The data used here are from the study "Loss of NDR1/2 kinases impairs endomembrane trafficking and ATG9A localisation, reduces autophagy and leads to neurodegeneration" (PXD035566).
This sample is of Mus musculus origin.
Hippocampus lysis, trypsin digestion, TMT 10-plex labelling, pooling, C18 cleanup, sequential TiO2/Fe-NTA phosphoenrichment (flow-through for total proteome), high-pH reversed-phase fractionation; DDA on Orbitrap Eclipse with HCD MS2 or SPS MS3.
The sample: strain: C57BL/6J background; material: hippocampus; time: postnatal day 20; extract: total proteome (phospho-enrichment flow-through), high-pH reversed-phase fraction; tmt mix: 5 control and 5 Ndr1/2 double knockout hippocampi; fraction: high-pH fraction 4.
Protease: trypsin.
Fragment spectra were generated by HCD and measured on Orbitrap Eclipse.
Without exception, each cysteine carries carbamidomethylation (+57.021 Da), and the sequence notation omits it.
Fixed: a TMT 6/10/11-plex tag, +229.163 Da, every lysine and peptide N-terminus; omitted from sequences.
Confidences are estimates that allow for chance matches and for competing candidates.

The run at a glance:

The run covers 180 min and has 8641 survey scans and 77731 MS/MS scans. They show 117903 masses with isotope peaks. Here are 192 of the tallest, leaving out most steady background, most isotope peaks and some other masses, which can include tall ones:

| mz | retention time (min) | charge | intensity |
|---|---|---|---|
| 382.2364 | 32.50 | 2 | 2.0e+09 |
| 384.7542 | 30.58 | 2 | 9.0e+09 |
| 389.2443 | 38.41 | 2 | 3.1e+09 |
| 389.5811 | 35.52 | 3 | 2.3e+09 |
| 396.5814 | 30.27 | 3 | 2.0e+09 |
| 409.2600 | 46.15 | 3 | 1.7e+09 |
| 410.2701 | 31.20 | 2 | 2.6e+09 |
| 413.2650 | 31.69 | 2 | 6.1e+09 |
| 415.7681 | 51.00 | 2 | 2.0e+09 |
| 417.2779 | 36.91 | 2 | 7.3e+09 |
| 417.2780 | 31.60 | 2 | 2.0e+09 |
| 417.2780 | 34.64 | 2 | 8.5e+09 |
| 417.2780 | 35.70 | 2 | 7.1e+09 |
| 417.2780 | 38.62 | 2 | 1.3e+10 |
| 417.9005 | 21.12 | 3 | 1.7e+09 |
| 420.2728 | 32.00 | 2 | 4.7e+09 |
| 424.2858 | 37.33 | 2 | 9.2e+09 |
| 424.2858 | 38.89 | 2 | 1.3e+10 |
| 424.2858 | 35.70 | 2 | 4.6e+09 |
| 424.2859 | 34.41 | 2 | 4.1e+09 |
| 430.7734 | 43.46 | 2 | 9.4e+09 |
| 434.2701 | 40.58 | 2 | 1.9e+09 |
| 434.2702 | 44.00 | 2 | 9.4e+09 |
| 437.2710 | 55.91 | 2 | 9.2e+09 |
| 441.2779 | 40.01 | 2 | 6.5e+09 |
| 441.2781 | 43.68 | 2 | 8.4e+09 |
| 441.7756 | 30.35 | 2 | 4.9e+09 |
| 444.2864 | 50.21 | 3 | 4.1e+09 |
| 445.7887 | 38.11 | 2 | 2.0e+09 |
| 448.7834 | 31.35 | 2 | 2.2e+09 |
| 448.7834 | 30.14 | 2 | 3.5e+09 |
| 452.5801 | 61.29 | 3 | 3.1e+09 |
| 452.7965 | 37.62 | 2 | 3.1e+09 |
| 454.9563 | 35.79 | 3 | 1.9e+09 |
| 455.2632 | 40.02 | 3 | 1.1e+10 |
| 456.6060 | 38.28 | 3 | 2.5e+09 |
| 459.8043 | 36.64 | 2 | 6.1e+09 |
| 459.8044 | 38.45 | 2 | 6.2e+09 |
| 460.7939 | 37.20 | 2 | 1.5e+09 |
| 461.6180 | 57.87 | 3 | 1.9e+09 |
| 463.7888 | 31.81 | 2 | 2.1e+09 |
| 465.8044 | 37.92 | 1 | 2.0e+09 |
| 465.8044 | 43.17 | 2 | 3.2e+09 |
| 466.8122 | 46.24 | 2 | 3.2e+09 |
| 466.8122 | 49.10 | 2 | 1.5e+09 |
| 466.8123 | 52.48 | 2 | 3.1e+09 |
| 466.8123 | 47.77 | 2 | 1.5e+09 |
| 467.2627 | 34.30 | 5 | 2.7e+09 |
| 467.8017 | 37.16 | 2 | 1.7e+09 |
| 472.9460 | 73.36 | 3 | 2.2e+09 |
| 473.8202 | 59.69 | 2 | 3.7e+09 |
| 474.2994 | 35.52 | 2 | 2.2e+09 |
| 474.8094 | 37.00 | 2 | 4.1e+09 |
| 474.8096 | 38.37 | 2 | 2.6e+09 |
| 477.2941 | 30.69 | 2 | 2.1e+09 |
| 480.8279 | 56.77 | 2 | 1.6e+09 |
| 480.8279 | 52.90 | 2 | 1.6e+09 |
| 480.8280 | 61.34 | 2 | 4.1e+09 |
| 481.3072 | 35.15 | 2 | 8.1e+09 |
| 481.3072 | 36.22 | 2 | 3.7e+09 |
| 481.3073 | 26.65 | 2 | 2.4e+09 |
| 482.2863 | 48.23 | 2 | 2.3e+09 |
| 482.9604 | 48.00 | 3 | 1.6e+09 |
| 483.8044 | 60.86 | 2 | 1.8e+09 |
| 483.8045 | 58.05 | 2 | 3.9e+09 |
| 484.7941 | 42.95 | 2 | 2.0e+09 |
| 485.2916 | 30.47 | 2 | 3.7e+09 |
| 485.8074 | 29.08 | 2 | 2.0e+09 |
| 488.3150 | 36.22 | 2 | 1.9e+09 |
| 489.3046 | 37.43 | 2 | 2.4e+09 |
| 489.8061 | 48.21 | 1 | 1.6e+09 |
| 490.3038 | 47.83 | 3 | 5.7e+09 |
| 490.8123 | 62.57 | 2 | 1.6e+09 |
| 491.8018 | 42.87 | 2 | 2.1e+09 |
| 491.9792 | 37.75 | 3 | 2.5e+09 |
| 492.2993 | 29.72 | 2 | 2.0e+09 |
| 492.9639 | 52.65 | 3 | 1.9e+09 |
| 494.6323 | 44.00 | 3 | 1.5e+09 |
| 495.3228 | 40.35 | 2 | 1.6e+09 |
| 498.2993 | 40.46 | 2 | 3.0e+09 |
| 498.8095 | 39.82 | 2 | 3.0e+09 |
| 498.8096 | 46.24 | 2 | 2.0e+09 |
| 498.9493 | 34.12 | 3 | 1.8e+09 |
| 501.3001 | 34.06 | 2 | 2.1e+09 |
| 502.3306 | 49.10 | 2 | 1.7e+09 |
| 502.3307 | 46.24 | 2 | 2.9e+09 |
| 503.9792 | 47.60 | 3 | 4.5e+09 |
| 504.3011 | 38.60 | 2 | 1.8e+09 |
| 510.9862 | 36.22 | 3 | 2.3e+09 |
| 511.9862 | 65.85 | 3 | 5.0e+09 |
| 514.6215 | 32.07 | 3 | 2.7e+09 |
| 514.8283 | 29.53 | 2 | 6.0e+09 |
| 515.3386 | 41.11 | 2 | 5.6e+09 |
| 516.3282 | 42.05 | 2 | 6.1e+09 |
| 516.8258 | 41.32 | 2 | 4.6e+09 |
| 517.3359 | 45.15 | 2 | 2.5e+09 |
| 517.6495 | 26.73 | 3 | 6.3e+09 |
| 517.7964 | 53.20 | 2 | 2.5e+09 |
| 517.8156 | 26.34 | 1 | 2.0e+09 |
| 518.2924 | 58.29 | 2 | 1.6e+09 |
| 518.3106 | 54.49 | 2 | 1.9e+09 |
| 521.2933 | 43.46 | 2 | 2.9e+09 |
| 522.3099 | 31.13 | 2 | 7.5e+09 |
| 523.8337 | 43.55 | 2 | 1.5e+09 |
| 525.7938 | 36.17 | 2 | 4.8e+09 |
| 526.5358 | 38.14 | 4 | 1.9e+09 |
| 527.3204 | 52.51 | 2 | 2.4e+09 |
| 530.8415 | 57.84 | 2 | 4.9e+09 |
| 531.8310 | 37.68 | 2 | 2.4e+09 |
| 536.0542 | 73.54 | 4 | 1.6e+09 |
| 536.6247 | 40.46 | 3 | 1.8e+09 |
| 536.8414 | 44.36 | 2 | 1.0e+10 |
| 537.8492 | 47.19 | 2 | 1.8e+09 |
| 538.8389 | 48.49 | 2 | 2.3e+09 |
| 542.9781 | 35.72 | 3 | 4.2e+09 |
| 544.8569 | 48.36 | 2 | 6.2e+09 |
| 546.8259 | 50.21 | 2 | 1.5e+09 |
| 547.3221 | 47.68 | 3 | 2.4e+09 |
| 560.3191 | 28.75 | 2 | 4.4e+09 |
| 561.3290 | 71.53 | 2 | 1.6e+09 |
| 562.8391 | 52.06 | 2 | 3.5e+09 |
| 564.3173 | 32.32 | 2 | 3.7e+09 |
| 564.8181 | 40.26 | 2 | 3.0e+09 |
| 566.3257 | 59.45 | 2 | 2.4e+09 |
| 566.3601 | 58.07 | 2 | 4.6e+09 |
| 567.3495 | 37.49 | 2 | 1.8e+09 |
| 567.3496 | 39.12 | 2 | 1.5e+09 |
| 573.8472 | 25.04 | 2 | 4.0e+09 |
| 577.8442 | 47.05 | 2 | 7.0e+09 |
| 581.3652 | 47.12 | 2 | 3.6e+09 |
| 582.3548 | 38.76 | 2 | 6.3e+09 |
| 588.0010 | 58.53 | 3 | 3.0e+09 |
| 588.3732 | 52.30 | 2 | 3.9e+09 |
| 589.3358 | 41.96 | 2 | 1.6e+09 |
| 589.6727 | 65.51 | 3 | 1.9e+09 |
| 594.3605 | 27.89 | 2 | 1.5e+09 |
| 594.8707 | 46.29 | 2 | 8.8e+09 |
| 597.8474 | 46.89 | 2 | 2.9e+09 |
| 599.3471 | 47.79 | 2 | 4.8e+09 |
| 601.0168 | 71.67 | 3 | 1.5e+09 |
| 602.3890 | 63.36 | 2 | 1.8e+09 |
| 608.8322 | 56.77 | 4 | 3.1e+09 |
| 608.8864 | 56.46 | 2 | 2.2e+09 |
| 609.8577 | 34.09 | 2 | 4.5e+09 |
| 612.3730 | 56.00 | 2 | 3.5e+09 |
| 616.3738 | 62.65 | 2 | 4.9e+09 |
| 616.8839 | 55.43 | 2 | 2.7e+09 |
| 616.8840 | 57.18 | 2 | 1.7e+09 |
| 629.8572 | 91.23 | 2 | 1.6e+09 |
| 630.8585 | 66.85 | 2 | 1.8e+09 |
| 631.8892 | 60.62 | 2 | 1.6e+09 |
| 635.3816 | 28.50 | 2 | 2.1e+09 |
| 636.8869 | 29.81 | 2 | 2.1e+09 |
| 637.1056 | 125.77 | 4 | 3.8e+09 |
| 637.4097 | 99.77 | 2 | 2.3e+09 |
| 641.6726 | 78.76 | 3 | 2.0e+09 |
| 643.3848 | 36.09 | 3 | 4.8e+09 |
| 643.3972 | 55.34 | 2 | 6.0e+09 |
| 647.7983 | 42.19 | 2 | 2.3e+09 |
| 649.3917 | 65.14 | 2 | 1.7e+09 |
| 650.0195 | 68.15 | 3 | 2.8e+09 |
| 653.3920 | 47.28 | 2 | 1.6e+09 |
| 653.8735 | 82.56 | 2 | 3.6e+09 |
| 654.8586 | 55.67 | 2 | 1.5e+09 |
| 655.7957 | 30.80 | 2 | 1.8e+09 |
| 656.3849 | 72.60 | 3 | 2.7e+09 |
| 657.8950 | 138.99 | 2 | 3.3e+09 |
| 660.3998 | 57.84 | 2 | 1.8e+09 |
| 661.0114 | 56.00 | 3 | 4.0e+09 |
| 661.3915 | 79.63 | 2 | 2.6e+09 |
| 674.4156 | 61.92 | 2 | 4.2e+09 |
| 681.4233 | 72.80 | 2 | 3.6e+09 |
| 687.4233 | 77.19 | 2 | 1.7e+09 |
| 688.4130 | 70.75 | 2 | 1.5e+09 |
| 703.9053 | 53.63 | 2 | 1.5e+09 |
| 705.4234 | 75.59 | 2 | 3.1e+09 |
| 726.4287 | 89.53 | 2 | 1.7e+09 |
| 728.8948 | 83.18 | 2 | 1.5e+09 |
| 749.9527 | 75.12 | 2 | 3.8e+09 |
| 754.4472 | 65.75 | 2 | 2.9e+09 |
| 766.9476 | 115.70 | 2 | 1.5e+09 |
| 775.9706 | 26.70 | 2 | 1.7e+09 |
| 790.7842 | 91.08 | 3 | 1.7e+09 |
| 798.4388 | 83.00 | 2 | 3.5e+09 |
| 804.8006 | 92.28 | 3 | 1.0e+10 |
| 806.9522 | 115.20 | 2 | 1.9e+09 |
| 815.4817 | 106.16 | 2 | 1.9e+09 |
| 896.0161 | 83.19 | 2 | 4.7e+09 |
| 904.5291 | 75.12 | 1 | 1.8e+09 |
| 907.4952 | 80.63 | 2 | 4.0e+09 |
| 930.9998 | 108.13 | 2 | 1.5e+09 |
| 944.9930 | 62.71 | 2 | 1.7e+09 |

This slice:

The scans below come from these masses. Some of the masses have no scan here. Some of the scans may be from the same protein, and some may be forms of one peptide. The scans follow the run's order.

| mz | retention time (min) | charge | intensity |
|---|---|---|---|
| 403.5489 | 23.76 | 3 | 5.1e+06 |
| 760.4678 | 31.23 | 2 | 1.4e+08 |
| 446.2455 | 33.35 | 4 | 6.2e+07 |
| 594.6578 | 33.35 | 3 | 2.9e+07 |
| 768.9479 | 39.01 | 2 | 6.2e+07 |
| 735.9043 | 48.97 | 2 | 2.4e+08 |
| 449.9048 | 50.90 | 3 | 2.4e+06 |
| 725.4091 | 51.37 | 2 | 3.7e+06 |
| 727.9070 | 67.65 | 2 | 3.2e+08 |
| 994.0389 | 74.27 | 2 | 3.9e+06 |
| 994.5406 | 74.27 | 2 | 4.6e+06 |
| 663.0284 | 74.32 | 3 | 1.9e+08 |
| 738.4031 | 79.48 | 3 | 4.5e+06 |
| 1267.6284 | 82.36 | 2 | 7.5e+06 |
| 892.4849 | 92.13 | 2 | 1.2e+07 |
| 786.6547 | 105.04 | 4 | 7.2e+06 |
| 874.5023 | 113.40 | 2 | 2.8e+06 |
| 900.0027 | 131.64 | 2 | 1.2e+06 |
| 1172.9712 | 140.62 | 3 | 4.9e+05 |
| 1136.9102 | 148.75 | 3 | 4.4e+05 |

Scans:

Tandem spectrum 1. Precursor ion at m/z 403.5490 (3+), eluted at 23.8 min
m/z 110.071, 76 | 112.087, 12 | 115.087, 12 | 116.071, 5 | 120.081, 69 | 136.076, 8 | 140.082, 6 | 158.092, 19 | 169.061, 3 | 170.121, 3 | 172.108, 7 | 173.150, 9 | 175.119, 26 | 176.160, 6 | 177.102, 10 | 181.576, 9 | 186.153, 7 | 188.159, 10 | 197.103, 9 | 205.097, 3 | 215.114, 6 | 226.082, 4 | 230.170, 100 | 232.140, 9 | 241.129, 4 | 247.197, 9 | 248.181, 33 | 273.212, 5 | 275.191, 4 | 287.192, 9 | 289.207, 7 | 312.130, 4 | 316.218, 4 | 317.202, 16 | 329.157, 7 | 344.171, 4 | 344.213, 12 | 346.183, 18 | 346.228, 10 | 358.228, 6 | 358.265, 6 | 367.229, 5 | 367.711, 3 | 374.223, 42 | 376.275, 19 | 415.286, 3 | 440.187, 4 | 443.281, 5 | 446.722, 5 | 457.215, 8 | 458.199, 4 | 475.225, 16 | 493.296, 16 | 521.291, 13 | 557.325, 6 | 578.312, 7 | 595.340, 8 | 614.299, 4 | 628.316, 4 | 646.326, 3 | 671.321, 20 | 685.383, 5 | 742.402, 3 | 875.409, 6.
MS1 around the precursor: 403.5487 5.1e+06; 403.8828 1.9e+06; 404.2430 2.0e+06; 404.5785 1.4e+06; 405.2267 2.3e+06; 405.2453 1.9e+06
Fragment annotation:
175.119  y1
232.140  y2
346.183  y3
475.225  y4
446.722  y8 2+
317.202  b1
374.223  b2
521.291  b3
578.312  b4
367.711  b5 2+
158.092  y1-NH3
215.114  y2-NH3
329.157  y3-NH3
457.215  y4-H2O
458.199  y4-NH3
614.299  y5-NH3
671.321  y6-NH3
875.409  y8-NH3
289.207  a1
346.228  a2
493.296  a3
177.102  int(GF-CO)
205.097  int(GF)
112.087  immonium R-NH3
120.081  immonium F
230.170  tag ion
Putative peptide: SGFGRENGR
Est. probability: 0.99
Alternative assignments: none close

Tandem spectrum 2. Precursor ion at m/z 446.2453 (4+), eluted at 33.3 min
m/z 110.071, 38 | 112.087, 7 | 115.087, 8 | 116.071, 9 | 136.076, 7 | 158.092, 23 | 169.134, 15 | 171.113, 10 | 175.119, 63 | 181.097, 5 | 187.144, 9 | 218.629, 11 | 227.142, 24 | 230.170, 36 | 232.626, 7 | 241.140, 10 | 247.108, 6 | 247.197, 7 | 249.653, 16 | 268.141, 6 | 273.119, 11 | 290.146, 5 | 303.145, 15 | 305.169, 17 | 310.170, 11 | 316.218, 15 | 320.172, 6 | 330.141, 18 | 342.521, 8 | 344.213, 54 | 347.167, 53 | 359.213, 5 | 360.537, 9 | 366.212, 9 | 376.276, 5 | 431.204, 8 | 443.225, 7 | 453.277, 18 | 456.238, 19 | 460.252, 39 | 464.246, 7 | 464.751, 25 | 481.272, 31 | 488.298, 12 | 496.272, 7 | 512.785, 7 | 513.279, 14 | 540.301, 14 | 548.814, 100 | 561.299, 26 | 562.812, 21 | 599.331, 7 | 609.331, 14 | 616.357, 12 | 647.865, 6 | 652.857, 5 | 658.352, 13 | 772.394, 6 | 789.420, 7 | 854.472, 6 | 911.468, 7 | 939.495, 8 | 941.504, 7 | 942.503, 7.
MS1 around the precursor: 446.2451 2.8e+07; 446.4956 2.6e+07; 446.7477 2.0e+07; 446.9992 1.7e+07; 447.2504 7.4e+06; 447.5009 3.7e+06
Fragment annotation:
175.119  y1
290.146  y2
347.167  y3
460.252  y4
561.299  y5
658.352  y6
854.472  y8
344.213  b1
481.272  b2
241.140  b2 2+
609.331  b3
305.169  b3 2+
772.394  b4
464.751  b5 2+
310.170  b5 3+
513.279  b6 2+
342.521  b6 3+
562.812  b7 2+
158.092  y1-NH3
273.119  y2-NH3
330.141  y3-NH3
443.225  y4-NH3
464.246  b2-NH3
232.626  b2-NH3 2+
911.468  b5-NH3
456.238  b5-NH3 2+
652.857  b9-H2O 2+
316.218  a1
453.277  a2
171.113  int(LG)
320.172  int(YR)
110.071  immonium H
112.087  immonium R-NH3
136.076  immonium Y
230.170  tag ion
Putative peptide: NHQYRPVPTLGDR
Est. probability: 0.99
Alternative assignments: none close

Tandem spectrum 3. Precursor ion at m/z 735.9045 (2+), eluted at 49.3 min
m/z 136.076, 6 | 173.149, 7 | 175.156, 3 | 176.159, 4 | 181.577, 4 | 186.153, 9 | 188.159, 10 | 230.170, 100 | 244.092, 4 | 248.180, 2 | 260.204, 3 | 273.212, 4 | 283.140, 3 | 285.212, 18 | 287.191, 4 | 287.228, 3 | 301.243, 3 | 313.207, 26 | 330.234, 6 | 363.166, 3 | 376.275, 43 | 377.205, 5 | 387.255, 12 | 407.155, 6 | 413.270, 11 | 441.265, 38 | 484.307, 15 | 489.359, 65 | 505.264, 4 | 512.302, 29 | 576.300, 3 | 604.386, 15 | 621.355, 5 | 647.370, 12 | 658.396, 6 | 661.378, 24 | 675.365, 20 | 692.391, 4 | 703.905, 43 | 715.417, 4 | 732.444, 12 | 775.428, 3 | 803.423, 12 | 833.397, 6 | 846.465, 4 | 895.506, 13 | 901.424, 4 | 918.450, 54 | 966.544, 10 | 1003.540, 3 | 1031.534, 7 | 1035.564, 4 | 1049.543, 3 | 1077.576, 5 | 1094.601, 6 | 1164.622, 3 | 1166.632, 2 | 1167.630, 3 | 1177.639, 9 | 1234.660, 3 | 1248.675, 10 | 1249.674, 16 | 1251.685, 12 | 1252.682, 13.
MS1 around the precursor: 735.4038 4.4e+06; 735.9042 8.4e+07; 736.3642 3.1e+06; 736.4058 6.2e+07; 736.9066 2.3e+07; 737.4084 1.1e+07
Fragment annotation:
376.275  y1
489.359  y2
604.386  y3
732.444  y4
895.506  y5
966.544  y6
1094.601  y7
377.205  b1
505.264  b2
576.300  b3
715.417  y4-NH3
1077.576  y7-NH3
441.265  b2-CH4SO
512.302  b3-CH4SO
675.365  b4-CH4SO
803.423  b5-CH4SO
918.450  b6-CH4SO
1031.534  b7-CH4SO
703.905  precursor-CH4SO 2+
363.166  int(QAY)
407.155  int(YQD)
136.076  immonium Y
230.170  tag ion
Putative peptide: M[Oxidation]QAYQDIK
Est. probability: 0.99
Alternative assignments: none close

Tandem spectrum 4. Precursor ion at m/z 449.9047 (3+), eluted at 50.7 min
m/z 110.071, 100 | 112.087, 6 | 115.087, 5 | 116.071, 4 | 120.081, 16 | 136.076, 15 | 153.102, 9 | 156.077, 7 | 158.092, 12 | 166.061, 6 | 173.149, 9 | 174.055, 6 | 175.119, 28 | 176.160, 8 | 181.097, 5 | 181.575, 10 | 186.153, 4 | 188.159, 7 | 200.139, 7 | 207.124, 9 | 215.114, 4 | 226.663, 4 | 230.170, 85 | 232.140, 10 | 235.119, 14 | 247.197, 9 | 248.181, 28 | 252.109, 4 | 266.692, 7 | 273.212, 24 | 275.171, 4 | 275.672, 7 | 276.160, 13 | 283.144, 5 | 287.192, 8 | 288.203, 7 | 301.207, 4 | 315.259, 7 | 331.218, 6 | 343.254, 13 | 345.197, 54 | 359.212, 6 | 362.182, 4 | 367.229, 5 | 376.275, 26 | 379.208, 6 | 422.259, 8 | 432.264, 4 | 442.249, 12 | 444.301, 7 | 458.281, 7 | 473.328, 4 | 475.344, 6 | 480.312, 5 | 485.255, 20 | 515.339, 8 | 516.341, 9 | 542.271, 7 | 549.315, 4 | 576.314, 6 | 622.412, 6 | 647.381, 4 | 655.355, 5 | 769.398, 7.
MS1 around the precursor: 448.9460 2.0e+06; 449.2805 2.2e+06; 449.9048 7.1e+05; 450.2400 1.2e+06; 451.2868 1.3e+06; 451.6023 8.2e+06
Fragment annotation:
175.119  y1
232.140  y2
379.208  y3
542.271  y4
655.355  y5
769.398  y6
345.197  b1
442.249  b2
485.255  b6 2+
158.092  y1-NH3
215.114  y2-NH3
362.182  y3-NH3
110.071  immonium H
112.087  immonium R-NH3
120.081  immonium F
136.076  immonium Y
230.170  tag ion
Putative peptide: DPHNIYFGR
Est. probability: 0.99
Alternative assignments: none close

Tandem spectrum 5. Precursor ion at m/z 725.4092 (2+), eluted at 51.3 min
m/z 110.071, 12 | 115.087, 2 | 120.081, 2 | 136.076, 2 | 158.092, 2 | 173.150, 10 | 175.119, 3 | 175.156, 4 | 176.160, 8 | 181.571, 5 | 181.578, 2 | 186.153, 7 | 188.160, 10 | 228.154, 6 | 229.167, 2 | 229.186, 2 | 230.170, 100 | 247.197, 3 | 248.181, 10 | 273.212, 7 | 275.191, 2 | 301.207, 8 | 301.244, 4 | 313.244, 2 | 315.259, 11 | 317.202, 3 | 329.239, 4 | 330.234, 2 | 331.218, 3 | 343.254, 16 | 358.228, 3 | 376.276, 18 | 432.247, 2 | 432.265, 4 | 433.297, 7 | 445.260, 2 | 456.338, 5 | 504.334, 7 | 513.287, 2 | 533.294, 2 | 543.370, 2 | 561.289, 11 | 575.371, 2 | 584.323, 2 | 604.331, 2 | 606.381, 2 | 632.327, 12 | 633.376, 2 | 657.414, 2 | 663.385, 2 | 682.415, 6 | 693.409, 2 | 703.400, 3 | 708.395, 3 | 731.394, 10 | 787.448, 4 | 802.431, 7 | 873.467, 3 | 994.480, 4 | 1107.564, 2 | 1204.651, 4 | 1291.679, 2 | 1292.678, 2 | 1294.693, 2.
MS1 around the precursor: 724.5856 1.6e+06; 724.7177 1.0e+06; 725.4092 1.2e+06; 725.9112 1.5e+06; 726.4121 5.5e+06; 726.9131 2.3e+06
Fragment annotation:
376.276  y1
504.334  y2
633.376  y3
994.480  y6
1107.564  y7
343.254  b1
456.338  b2
543.370  b3
657.414  b4
315.259  a1
230.170  tag ion
Putative peptide: LISNCEQK
Est. probability: 0.99
Alternative assignments: none close

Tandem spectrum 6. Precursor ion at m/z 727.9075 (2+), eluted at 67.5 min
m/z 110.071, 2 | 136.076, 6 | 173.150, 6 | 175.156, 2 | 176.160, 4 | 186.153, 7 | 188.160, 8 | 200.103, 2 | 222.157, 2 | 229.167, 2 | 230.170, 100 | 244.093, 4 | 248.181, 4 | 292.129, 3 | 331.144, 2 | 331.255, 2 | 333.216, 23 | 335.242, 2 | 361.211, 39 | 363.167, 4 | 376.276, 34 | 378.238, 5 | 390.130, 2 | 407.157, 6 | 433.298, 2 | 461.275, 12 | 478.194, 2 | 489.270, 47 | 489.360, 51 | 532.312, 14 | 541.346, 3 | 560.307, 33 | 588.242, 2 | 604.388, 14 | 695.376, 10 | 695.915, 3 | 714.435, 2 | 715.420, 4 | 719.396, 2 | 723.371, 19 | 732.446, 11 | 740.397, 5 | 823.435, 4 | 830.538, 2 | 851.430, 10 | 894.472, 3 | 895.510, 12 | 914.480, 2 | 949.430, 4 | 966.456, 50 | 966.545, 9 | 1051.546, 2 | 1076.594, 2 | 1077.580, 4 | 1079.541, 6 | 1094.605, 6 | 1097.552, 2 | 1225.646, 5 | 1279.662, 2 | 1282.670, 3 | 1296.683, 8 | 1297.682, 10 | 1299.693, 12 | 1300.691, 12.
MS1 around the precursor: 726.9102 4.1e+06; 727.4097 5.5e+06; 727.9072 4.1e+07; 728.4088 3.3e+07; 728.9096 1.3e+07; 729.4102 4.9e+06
Against scan 3, this peptide measures about 15.99 Da lighter. Shared peaks include that scan's y1, y2, y3, y4, y5, y6 and y7. Shifted by that mass: that scan's b1 to 361.211, b2 to 489.270, b3 to 560.307.
Fragment annotation:
376.276  y1
489.360  y2
604.388  y3
732.446  y4
895.510  y5
966.545  y6
1094.605  y7
361.211  b1
489.270  b2
560.307  b3
723.371  b4
851.430  b5
966.456  b6
1079.541  b7
714.435  y4-H2O
715.420  y4-NH3
1076.594  y7-H2O
1077.580  y7-NH3
949.430  b6-NH3
333.216  a1
461.275  a2
532.312  a3
695.376  a4
823.435  a5
1051.546  a7
719.396  precursor-NH3 2+
200.103  int(QA)
244.093  int(QD)
292.129  int(YQ)
363.167  int(QAY)
407.157  int(YQD)
478.194  int(AYQD)
136.076  immonium Y
230.170  tag ion
Putative peptide: MQAYQDIK
Est. probability: 0.99
Alternative assignments: none close

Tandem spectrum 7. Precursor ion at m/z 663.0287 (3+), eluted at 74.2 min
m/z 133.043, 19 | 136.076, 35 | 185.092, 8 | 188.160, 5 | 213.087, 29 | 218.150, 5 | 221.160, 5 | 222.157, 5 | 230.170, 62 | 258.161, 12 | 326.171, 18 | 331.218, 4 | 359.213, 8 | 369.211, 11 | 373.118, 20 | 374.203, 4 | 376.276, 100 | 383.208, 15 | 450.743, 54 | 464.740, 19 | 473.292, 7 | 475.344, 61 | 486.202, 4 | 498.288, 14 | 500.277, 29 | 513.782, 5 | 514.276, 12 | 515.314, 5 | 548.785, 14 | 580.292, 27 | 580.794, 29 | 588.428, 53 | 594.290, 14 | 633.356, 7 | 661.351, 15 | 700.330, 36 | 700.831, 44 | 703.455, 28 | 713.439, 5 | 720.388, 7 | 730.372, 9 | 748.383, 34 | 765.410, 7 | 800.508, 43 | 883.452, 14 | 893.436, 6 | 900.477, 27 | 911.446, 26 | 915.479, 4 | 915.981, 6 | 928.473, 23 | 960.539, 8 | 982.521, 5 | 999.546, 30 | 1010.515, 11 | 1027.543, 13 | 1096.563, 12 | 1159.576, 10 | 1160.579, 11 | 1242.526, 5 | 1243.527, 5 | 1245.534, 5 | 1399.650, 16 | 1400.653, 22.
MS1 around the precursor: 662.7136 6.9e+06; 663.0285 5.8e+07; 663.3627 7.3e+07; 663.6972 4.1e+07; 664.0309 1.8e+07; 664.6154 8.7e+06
Fragment annotation:
376.276  y1
475.344  y2
588.428  y3
703.455  y4
800.508  y5
960.539  y6
359.213  b1
515.314  b2
258.161  b2 2+
765.410  b4
383.208  b4 2+
928.473  b5
464.740  b5 2+
1027.543  b6
514.276  b6 2+
594.290  b7 2+
1399.650  b9
700.330  b9 2+
498.288  b2-NH3
661.351  b3-NH3
748.383  b4-NH3
374.203  b4-H2O 2+
911.446  b5-NH3
1010.515  b6-NH3
331.218  a1
900.477  a5
999.546  a6
185.092  int(PD-CO)
213.087  int(PD)
326.171  int(PDL)
373.118  int(CPD)
486.202  int(CPDL)
133.043  immonium C(cam)
136.076  immonium Y
230.170  tag ion
700.831  b9 2+ isotope
1400.653  b9 isotope
Putative peptide: ERYSYVCPDLVK
Est. probability: 0.99
Alternative assignments: none close

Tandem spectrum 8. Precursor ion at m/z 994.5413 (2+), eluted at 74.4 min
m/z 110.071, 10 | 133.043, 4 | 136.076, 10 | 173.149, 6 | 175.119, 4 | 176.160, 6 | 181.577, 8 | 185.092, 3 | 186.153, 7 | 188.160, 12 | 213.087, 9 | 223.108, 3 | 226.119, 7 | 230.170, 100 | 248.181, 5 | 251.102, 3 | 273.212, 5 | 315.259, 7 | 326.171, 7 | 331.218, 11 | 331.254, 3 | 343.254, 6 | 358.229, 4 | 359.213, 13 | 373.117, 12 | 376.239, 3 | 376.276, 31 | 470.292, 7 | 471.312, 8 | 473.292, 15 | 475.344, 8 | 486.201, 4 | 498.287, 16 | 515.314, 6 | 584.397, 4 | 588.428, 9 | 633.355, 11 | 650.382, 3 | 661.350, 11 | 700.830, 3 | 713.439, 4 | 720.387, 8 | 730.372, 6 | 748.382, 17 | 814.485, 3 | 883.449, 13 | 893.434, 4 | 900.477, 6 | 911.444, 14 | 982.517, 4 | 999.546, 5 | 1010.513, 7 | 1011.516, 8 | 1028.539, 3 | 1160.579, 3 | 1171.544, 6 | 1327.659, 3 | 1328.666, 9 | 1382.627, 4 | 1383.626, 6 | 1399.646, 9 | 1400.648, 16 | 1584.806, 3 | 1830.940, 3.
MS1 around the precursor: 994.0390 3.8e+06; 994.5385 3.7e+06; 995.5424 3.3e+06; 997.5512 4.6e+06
Fragment annotation:
376.276  y1
475.344  y2
588.428  y3
359.213  b1
515.314  b2
1399.646  b9
498.287  b2-NH3
661.350  b3-NH3
748.382  b4-NH3
911.444  b5-NH3
1010.513  b6-NH3
1382.627  b9-NH3
331.218  a1
650.382  a3
326.171  int(PDL)
373.117  int(CPD)
486.201  int(CPDL)
133.043  immonium C(cam)
136.076  immonium Y
230.170  tag ion
1011.516  b6-NH3 isotope
1383.626  b9-NH3 isotope
1400.648  b9 isotope
Putative peptide: ERYSYVCPDLVK at M+1
Est. probability: 0.70
Alternative assignments: none close

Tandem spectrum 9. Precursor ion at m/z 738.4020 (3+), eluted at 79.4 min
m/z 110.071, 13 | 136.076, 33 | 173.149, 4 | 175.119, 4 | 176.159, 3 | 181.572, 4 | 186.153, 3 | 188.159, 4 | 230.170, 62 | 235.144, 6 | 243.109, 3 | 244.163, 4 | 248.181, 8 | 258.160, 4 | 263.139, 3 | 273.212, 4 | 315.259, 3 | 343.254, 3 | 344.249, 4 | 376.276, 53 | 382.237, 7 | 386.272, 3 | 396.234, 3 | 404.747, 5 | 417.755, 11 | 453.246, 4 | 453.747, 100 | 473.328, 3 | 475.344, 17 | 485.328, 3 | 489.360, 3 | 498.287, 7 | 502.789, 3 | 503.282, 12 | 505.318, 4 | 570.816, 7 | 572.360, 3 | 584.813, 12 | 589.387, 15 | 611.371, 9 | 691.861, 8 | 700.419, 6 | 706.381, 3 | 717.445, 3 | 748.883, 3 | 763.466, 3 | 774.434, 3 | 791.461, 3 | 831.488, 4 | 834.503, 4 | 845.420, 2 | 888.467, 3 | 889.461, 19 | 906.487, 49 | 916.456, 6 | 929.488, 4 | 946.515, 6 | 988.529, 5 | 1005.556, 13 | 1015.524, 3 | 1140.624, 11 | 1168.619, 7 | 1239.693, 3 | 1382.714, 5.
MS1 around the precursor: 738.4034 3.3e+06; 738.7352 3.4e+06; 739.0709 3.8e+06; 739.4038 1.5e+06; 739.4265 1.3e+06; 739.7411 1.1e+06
Fragment annotation:
376.276  y1
475.344  y2
589.387  y3
717.445  y4
831.488  y5
946.515  y6
386.272  b1
258.160  b2 2+
791.461  b4
396.234  b4 2+
906.487  b5
453.747  b5 2+
1005.556  b6
503.282  b6 2+
1168.619  b7
584.813  b7 2+
1382.714  b9
691.861  b9 2+
748.883  b10 2+
572.360  y3-NH3
700.419  y4-NH3
929.488  y6-NH3
498.287  b2-NH3
611.371  b3-NH3
774.434  b4-NH3
889.461  b5-NH3
988.529  b6-NH3
763.466  a4
1140.624  a7
235.144  int(VY-CO)
243.109  int(NQ)
263.139  int(VY)
136.076  immonium Y
230.170  tag ion
Putative peptide: RELYDVYVDNQNVK
Est. probability: 0.99
Alternative assignments: none close

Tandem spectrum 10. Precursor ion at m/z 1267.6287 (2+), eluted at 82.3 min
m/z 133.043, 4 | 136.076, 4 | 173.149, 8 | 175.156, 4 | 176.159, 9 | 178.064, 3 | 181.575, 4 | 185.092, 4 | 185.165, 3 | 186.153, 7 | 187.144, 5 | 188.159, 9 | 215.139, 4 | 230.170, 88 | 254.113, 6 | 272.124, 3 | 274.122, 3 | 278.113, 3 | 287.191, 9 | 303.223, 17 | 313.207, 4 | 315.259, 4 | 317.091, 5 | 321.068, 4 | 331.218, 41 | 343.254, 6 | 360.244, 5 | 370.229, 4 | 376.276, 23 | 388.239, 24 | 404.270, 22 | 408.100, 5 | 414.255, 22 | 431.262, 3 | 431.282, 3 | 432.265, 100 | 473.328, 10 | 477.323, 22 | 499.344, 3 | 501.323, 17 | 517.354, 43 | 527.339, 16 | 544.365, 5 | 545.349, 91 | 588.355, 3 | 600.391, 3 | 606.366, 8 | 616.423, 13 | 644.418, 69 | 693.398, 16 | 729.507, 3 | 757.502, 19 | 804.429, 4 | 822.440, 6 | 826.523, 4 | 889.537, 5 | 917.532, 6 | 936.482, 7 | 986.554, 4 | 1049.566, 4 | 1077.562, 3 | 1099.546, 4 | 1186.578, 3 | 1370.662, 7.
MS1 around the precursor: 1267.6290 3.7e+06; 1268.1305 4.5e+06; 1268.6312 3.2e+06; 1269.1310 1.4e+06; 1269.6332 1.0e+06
Fragment annotation:
376.276  y1
477.323  y2
606.366  y3
693.398  y4
822.440  y5
936.482  y6
1099.546  y7
1186.578  y8
1370.662  y10
331.218  b1
432.265  b2
545.349  b3
644.418  b4
757.502  b5
917.532  b6
1077.562  b7
588.355  y3-H2O
804.429  y5-H2O
414.255  b2-H2O
527.339  b3-H2O
303.223  a1
404.270  a2
517.354  a3
616.423  a4
729.507  a5
889.537  a6
1049.566  a7
185.092  int(SP)
187.144  int(TI-CO)
215.139  int(TI)
254.113  int(SPS-H2O)
272.124  int(SPS)
274.122  int(IC)
278.113  int(YN)
321.068  int(CC)
408.100  int(CCS)
133.043  immonium C(cam)
136.076  immonium Y
230.170  tag ion
Putative peptide: TTIVICCSPSSYNESETK
Est. probability: 0.99
Alternative assignments: none close

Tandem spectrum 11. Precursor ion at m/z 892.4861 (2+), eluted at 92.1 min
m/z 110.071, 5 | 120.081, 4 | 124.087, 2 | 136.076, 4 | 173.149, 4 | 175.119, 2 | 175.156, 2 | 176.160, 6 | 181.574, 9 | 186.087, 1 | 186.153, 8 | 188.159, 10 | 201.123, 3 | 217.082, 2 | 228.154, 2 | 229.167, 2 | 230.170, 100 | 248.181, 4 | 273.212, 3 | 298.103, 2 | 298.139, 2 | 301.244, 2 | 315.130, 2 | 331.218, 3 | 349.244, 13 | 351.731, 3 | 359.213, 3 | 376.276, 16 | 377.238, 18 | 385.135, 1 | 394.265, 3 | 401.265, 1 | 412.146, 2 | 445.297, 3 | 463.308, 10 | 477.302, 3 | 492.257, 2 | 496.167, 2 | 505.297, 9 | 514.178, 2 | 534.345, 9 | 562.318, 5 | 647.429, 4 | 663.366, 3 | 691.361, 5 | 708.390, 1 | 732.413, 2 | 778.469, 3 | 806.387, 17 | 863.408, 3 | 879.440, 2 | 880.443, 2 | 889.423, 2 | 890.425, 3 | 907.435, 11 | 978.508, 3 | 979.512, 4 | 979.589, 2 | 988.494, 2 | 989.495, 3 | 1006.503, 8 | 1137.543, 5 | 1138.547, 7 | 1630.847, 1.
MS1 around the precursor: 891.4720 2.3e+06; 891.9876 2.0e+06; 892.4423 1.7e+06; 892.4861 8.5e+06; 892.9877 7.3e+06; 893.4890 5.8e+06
Fragment annotation:
376.276  y1
463.308  y2
534.345  y3
647.429  y4
778.469  y5
377.238  b1
505.297  b2
562.318  b3
691.361  b4
806.387  b5
907.435  b6
1006.503  b7
1137.543  b8
445.297  y2-H2O
889.423  b6-H2O
988.494  b7-H2O
349.244  a1
477.302  a2
663.366  a4
879.440  a6
978.508  a7
315.130  int(QGE)
120.081  immonium F
230.170  tag ion
979.512  a7 isotope
Putative peptide: FQGEDTVMIASK
Est. probability: 0.99
Alternative assignments: none close

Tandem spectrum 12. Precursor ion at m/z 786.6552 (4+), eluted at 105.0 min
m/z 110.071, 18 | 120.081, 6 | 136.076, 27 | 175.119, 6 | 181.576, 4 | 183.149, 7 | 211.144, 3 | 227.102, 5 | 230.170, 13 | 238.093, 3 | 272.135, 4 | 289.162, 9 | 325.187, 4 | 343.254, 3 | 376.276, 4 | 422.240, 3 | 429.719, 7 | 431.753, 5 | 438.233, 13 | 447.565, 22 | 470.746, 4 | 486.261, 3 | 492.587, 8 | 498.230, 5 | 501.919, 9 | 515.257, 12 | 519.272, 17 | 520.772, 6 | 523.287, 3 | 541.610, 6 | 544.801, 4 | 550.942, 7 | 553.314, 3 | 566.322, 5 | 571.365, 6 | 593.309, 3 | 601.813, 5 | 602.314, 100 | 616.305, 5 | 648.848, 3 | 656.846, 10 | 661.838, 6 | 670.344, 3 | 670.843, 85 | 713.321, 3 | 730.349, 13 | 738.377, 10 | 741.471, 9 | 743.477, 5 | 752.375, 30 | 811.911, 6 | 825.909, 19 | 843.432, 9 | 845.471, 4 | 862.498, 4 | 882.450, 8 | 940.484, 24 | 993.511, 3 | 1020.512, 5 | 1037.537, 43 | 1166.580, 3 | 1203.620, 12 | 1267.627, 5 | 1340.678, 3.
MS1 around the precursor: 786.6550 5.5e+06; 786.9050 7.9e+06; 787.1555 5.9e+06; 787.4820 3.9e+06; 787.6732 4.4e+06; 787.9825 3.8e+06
Fragment annotation:
175.119  y1
289.162  y2
515.257  y4
616.305  y5
730.349  y6
843.432  y7
940.484  y8
470.746  y8 2+
1037.537  y9
519.272  y9 2+
1166.580  y10
1267.627  y11
862.498  b5
431.753  b5 2+
544.801  b7 2+
1203.620  b8
602.314  b8 2+
1340.678  b9
670.843  b9 2+
447.565  b9 3+
752.375  b10 2+
501.919  b10 3+
825.909  b11 2+
550.942  b11 3+
882.450  b12 2+
272.135  y2-NH3
498.230  y4-NH3
713.321  y6-NH3
1020.512  y9-NH3
845.471  b5-NH3
593.309  b8-H2O 2+
661.838  b9-H2O 2+
183.149  int(PL-CO)
211.144  int(PL)
227.102  int(EP)
325.187  int(PLN)
422.240  int(PPLN)
523.287  int(PPLNT)
110.071  immonium H
120.081  immonium F
136.076  immonium Y
230.170  tag ion
Putative peptide: YLRAEPEDHYFLLTEPPLNTPENR
Est. probability: 0.99
Alternative assignments: none close

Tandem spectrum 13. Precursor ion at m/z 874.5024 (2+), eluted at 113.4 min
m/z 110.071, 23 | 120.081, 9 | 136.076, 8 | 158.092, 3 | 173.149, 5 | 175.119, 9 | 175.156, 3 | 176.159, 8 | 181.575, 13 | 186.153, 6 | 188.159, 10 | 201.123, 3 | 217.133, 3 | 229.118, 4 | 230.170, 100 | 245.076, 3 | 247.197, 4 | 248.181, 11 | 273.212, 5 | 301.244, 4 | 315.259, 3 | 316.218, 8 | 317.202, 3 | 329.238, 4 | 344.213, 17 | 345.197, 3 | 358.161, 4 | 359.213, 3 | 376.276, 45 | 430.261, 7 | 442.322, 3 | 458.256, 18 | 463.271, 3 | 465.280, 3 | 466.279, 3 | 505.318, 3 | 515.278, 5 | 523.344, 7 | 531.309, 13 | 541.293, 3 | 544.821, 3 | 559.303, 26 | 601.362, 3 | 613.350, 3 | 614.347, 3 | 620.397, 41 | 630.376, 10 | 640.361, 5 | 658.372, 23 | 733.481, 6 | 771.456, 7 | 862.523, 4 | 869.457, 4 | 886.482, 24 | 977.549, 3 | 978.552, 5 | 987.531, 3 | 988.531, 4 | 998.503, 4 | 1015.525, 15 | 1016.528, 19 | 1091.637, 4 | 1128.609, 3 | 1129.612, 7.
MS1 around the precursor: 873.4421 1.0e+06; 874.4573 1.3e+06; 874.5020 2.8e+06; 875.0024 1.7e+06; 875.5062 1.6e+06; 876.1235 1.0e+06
Fragment annotation:
376.276  y1
523.344  y2
620.397  y3
733.481  y4
862.523  y5
977.549  y6
344.213  b1
458.256  b2
559.303  b3
658.372  b4
771.456  b5
886.482  b6
1015.525  b7
1128.609  b8
541.293  b3-H2O
640.361  b4-H2O
869.457  b6-NH3
998.503  b7-NH3
316.218  a1
430.261  a2
531.309  a3
630.376  a4
987.531  a7
201.123  int(TV)
229.118  int(ID)
245.076  int(DE)
358.161  int(IDE)
120.081  immonium F
230.170  tag ion
1016.528  b7 isotope
Putative peptide: NNTVIDELPFK
Est. probability: 0.99
Alternative assignments: none close

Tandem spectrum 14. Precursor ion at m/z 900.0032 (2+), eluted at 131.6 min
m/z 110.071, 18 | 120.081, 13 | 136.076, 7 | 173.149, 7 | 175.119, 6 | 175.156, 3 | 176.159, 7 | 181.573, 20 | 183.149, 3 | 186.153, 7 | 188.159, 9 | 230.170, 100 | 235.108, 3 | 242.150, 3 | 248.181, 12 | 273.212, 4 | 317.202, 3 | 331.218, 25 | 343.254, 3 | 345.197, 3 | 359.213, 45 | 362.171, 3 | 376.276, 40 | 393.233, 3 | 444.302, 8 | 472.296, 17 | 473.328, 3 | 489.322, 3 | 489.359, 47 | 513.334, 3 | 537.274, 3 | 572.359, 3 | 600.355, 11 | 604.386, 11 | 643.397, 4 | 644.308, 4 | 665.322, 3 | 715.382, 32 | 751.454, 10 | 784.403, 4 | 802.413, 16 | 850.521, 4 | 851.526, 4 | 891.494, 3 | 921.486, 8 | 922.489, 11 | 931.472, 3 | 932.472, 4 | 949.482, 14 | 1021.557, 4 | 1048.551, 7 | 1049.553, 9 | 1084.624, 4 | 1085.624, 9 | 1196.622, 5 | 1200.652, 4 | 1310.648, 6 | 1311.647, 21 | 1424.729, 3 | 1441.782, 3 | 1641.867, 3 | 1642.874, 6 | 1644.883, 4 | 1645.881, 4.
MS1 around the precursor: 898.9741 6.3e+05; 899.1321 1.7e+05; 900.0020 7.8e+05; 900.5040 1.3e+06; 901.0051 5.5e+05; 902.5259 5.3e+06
Fragment annotation:
376.276  y1
489.359  y2
604.386  y3
751.454  y4
850.521  y5
1084.624  y7
359.213  b1
472.296  b2
600.355  b3
715.382  b4
802.413  b5
949.482  b6
1048.551  b7
1310.648  b9
784.403  b5-H2O
931.472  b6-H2O
331.218  a1
444.302  a2
572.359  a3
921.486  a6
891.494  precursor-NH3 2+
235.108  int(SF)
242.150  int(LQ)
362.171  int(VFD)
120.081  immonium F
230.170  tag ion
851.526  y5 isotope
1049.553  b7 isotope
Putative peptide: ELQDSFVFDIK
Est. probability: 0.99
Alternative assignments: none close

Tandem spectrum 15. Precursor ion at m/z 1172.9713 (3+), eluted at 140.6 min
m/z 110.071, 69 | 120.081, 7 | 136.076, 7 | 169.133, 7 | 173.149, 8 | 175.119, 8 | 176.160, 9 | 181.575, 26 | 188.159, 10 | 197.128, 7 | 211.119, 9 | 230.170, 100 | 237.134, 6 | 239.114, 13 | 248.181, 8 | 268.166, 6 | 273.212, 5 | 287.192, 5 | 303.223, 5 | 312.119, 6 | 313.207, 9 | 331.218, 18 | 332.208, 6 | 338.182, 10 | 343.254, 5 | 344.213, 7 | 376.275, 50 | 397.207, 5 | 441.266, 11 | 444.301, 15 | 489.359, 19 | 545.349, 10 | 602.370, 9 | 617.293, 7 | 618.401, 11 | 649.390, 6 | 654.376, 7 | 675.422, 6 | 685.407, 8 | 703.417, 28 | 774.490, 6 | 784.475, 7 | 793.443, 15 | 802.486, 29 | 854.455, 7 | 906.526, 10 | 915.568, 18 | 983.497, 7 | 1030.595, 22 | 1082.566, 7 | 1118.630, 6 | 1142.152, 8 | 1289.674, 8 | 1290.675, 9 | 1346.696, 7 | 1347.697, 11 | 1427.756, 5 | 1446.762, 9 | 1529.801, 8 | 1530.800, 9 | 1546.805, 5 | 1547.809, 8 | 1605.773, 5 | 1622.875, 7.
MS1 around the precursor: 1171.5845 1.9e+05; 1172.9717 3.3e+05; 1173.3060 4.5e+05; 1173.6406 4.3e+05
Fragment annotation:
376.275  y1
489.359  y2
649.390  y3
793.443  y5
906.526  y6
331.218  b1
444.301  b2
545.349  b3
602.370  b4
703.417  b5
802.486  b6
915.568  b7
1030.595  b8
1289.674  b11
1346.696  b12
1546.805  b14
685.407  b5-H2O
784.475  b6-H2O
1427.756  b13-H2O
303.223  a1
675.422  a5
774.490  a6
169.133  int(PV-CO)
197.128  int(PV)
211.119  int(TH-CO)
237.134  int(HV)
239.114  int(TH)
268.166  int(PVA)
338.182  int(VTH)
397.207  int(PVAE)
617.293  int(PVAEGY)
110.071  immonium H
136.076  immonium Y
230.170  tag ion
1290.675  b11 isotope
1347.697  b12 isotope
1547.809  b14 isotope
Putative peptide: TLTGTVIDSGDGVTHVIPVAEGYVIGSCIK
Est. probability: 0.99
Alternative assignments: none close

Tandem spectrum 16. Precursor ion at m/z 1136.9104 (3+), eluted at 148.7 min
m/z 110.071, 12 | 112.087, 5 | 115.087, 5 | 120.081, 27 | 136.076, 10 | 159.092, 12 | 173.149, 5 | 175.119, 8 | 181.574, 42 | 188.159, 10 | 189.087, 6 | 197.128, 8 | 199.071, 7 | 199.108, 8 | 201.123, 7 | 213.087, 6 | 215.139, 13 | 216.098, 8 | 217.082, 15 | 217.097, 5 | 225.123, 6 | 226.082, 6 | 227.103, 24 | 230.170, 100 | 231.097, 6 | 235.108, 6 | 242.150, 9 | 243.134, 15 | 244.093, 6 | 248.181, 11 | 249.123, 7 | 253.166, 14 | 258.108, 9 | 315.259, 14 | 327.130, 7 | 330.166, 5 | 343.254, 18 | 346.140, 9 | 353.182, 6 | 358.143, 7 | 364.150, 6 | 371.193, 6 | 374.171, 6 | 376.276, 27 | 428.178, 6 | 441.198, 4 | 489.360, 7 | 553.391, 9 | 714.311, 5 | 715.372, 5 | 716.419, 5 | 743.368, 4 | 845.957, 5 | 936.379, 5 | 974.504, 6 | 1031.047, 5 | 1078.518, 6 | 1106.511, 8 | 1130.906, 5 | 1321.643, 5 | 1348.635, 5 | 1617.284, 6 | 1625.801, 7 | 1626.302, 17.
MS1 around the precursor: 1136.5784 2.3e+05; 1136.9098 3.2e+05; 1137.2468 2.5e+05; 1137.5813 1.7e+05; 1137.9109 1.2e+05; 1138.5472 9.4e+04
Fragment annotation: no ion series assigned
Putative peptide: no confident match

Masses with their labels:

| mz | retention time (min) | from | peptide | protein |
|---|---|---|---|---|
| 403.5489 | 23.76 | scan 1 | SGFGRENGR | Aldh9a1 |
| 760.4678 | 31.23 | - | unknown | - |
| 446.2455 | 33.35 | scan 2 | NHQYRPVPTLGDR | a variant or close relative of Gpm6b |
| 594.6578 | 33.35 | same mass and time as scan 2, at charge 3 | NHQYRPVPTLGDR | a variant or close relative of Gpm6b |
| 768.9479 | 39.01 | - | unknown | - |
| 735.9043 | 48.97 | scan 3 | M[Oxidation]QAYQDIK | Gpm6b |
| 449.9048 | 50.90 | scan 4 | DPHNIYFGR | Trmt11 |
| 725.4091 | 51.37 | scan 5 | LISNCEQK | Trmt11 |
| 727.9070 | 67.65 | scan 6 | MQAYQDIK | Gpm6b |
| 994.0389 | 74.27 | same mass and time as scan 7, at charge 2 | ERYSYVCPDLVK | Actr3 |
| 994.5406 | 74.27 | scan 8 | ERYSYVCPDLVK at M+1 (uncertain) | Actr3, if the peptide is right |
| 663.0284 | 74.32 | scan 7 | ERYSYVCPDLVK | Actr3 |
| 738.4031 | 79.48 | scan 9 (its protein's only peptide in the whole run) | RELYDVYVDNQNVK | Dennd11 (rests on one peptide) |
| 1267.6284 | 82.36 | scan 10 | TTIVICCSPSSYNESETK | Kif5b |
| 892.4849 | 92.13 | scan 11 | FQGEDTVMIASK | Kif5b |
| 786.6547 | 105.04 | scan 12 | YLRAEPEDHYFLLTEPPLNTPENR | Actr3 |
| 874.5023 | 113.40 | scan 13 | NNTVIDELPFK | Gab2 |
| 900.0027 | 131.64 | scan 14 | ELQDSFVFDIK | Gab2 |
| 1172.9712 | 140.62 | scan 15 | TLTGTVIDSGDGVTHVIPVAEGYVIGSCIK | Actr3 |
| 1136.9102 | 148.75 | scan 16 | unknown | - |

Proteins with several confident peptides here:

- Scans 2, 3 and 6: 2 peptides of Neuronal membrane glycoprotein M6-b (Gpm6b, P35803) or of its close relatives.
- Scans 4 and 5: 2 peptides of tRNA (guanine(10)-N(2))-methyltransferase TRMT11 (Trmt11, Q9CWH5). These scans cover residues 165-173 and 391-398 of its 460 residues.
- Scans 7, 12 and 15: 3 peptides of Actin-related protein 3 (Actr3, Q99JY9). These scans cover residues 100-123, 162-191 and 229-240 of its 418 residues. Scan 8 may belong here too.
- Scans 10 and 11: 2 peptides of Kinesin-1 heavy chain (Kif5b, Q61768). These scans cover residues 33-44 and 296-313 of its 963 residues.
- Scans 13 and 14: 2 peptides of GRB2-associated-binding protein 2 (Gab2, Q9Z1S8). These scans cover residues 81-91 and 521-531 of its 665 residues.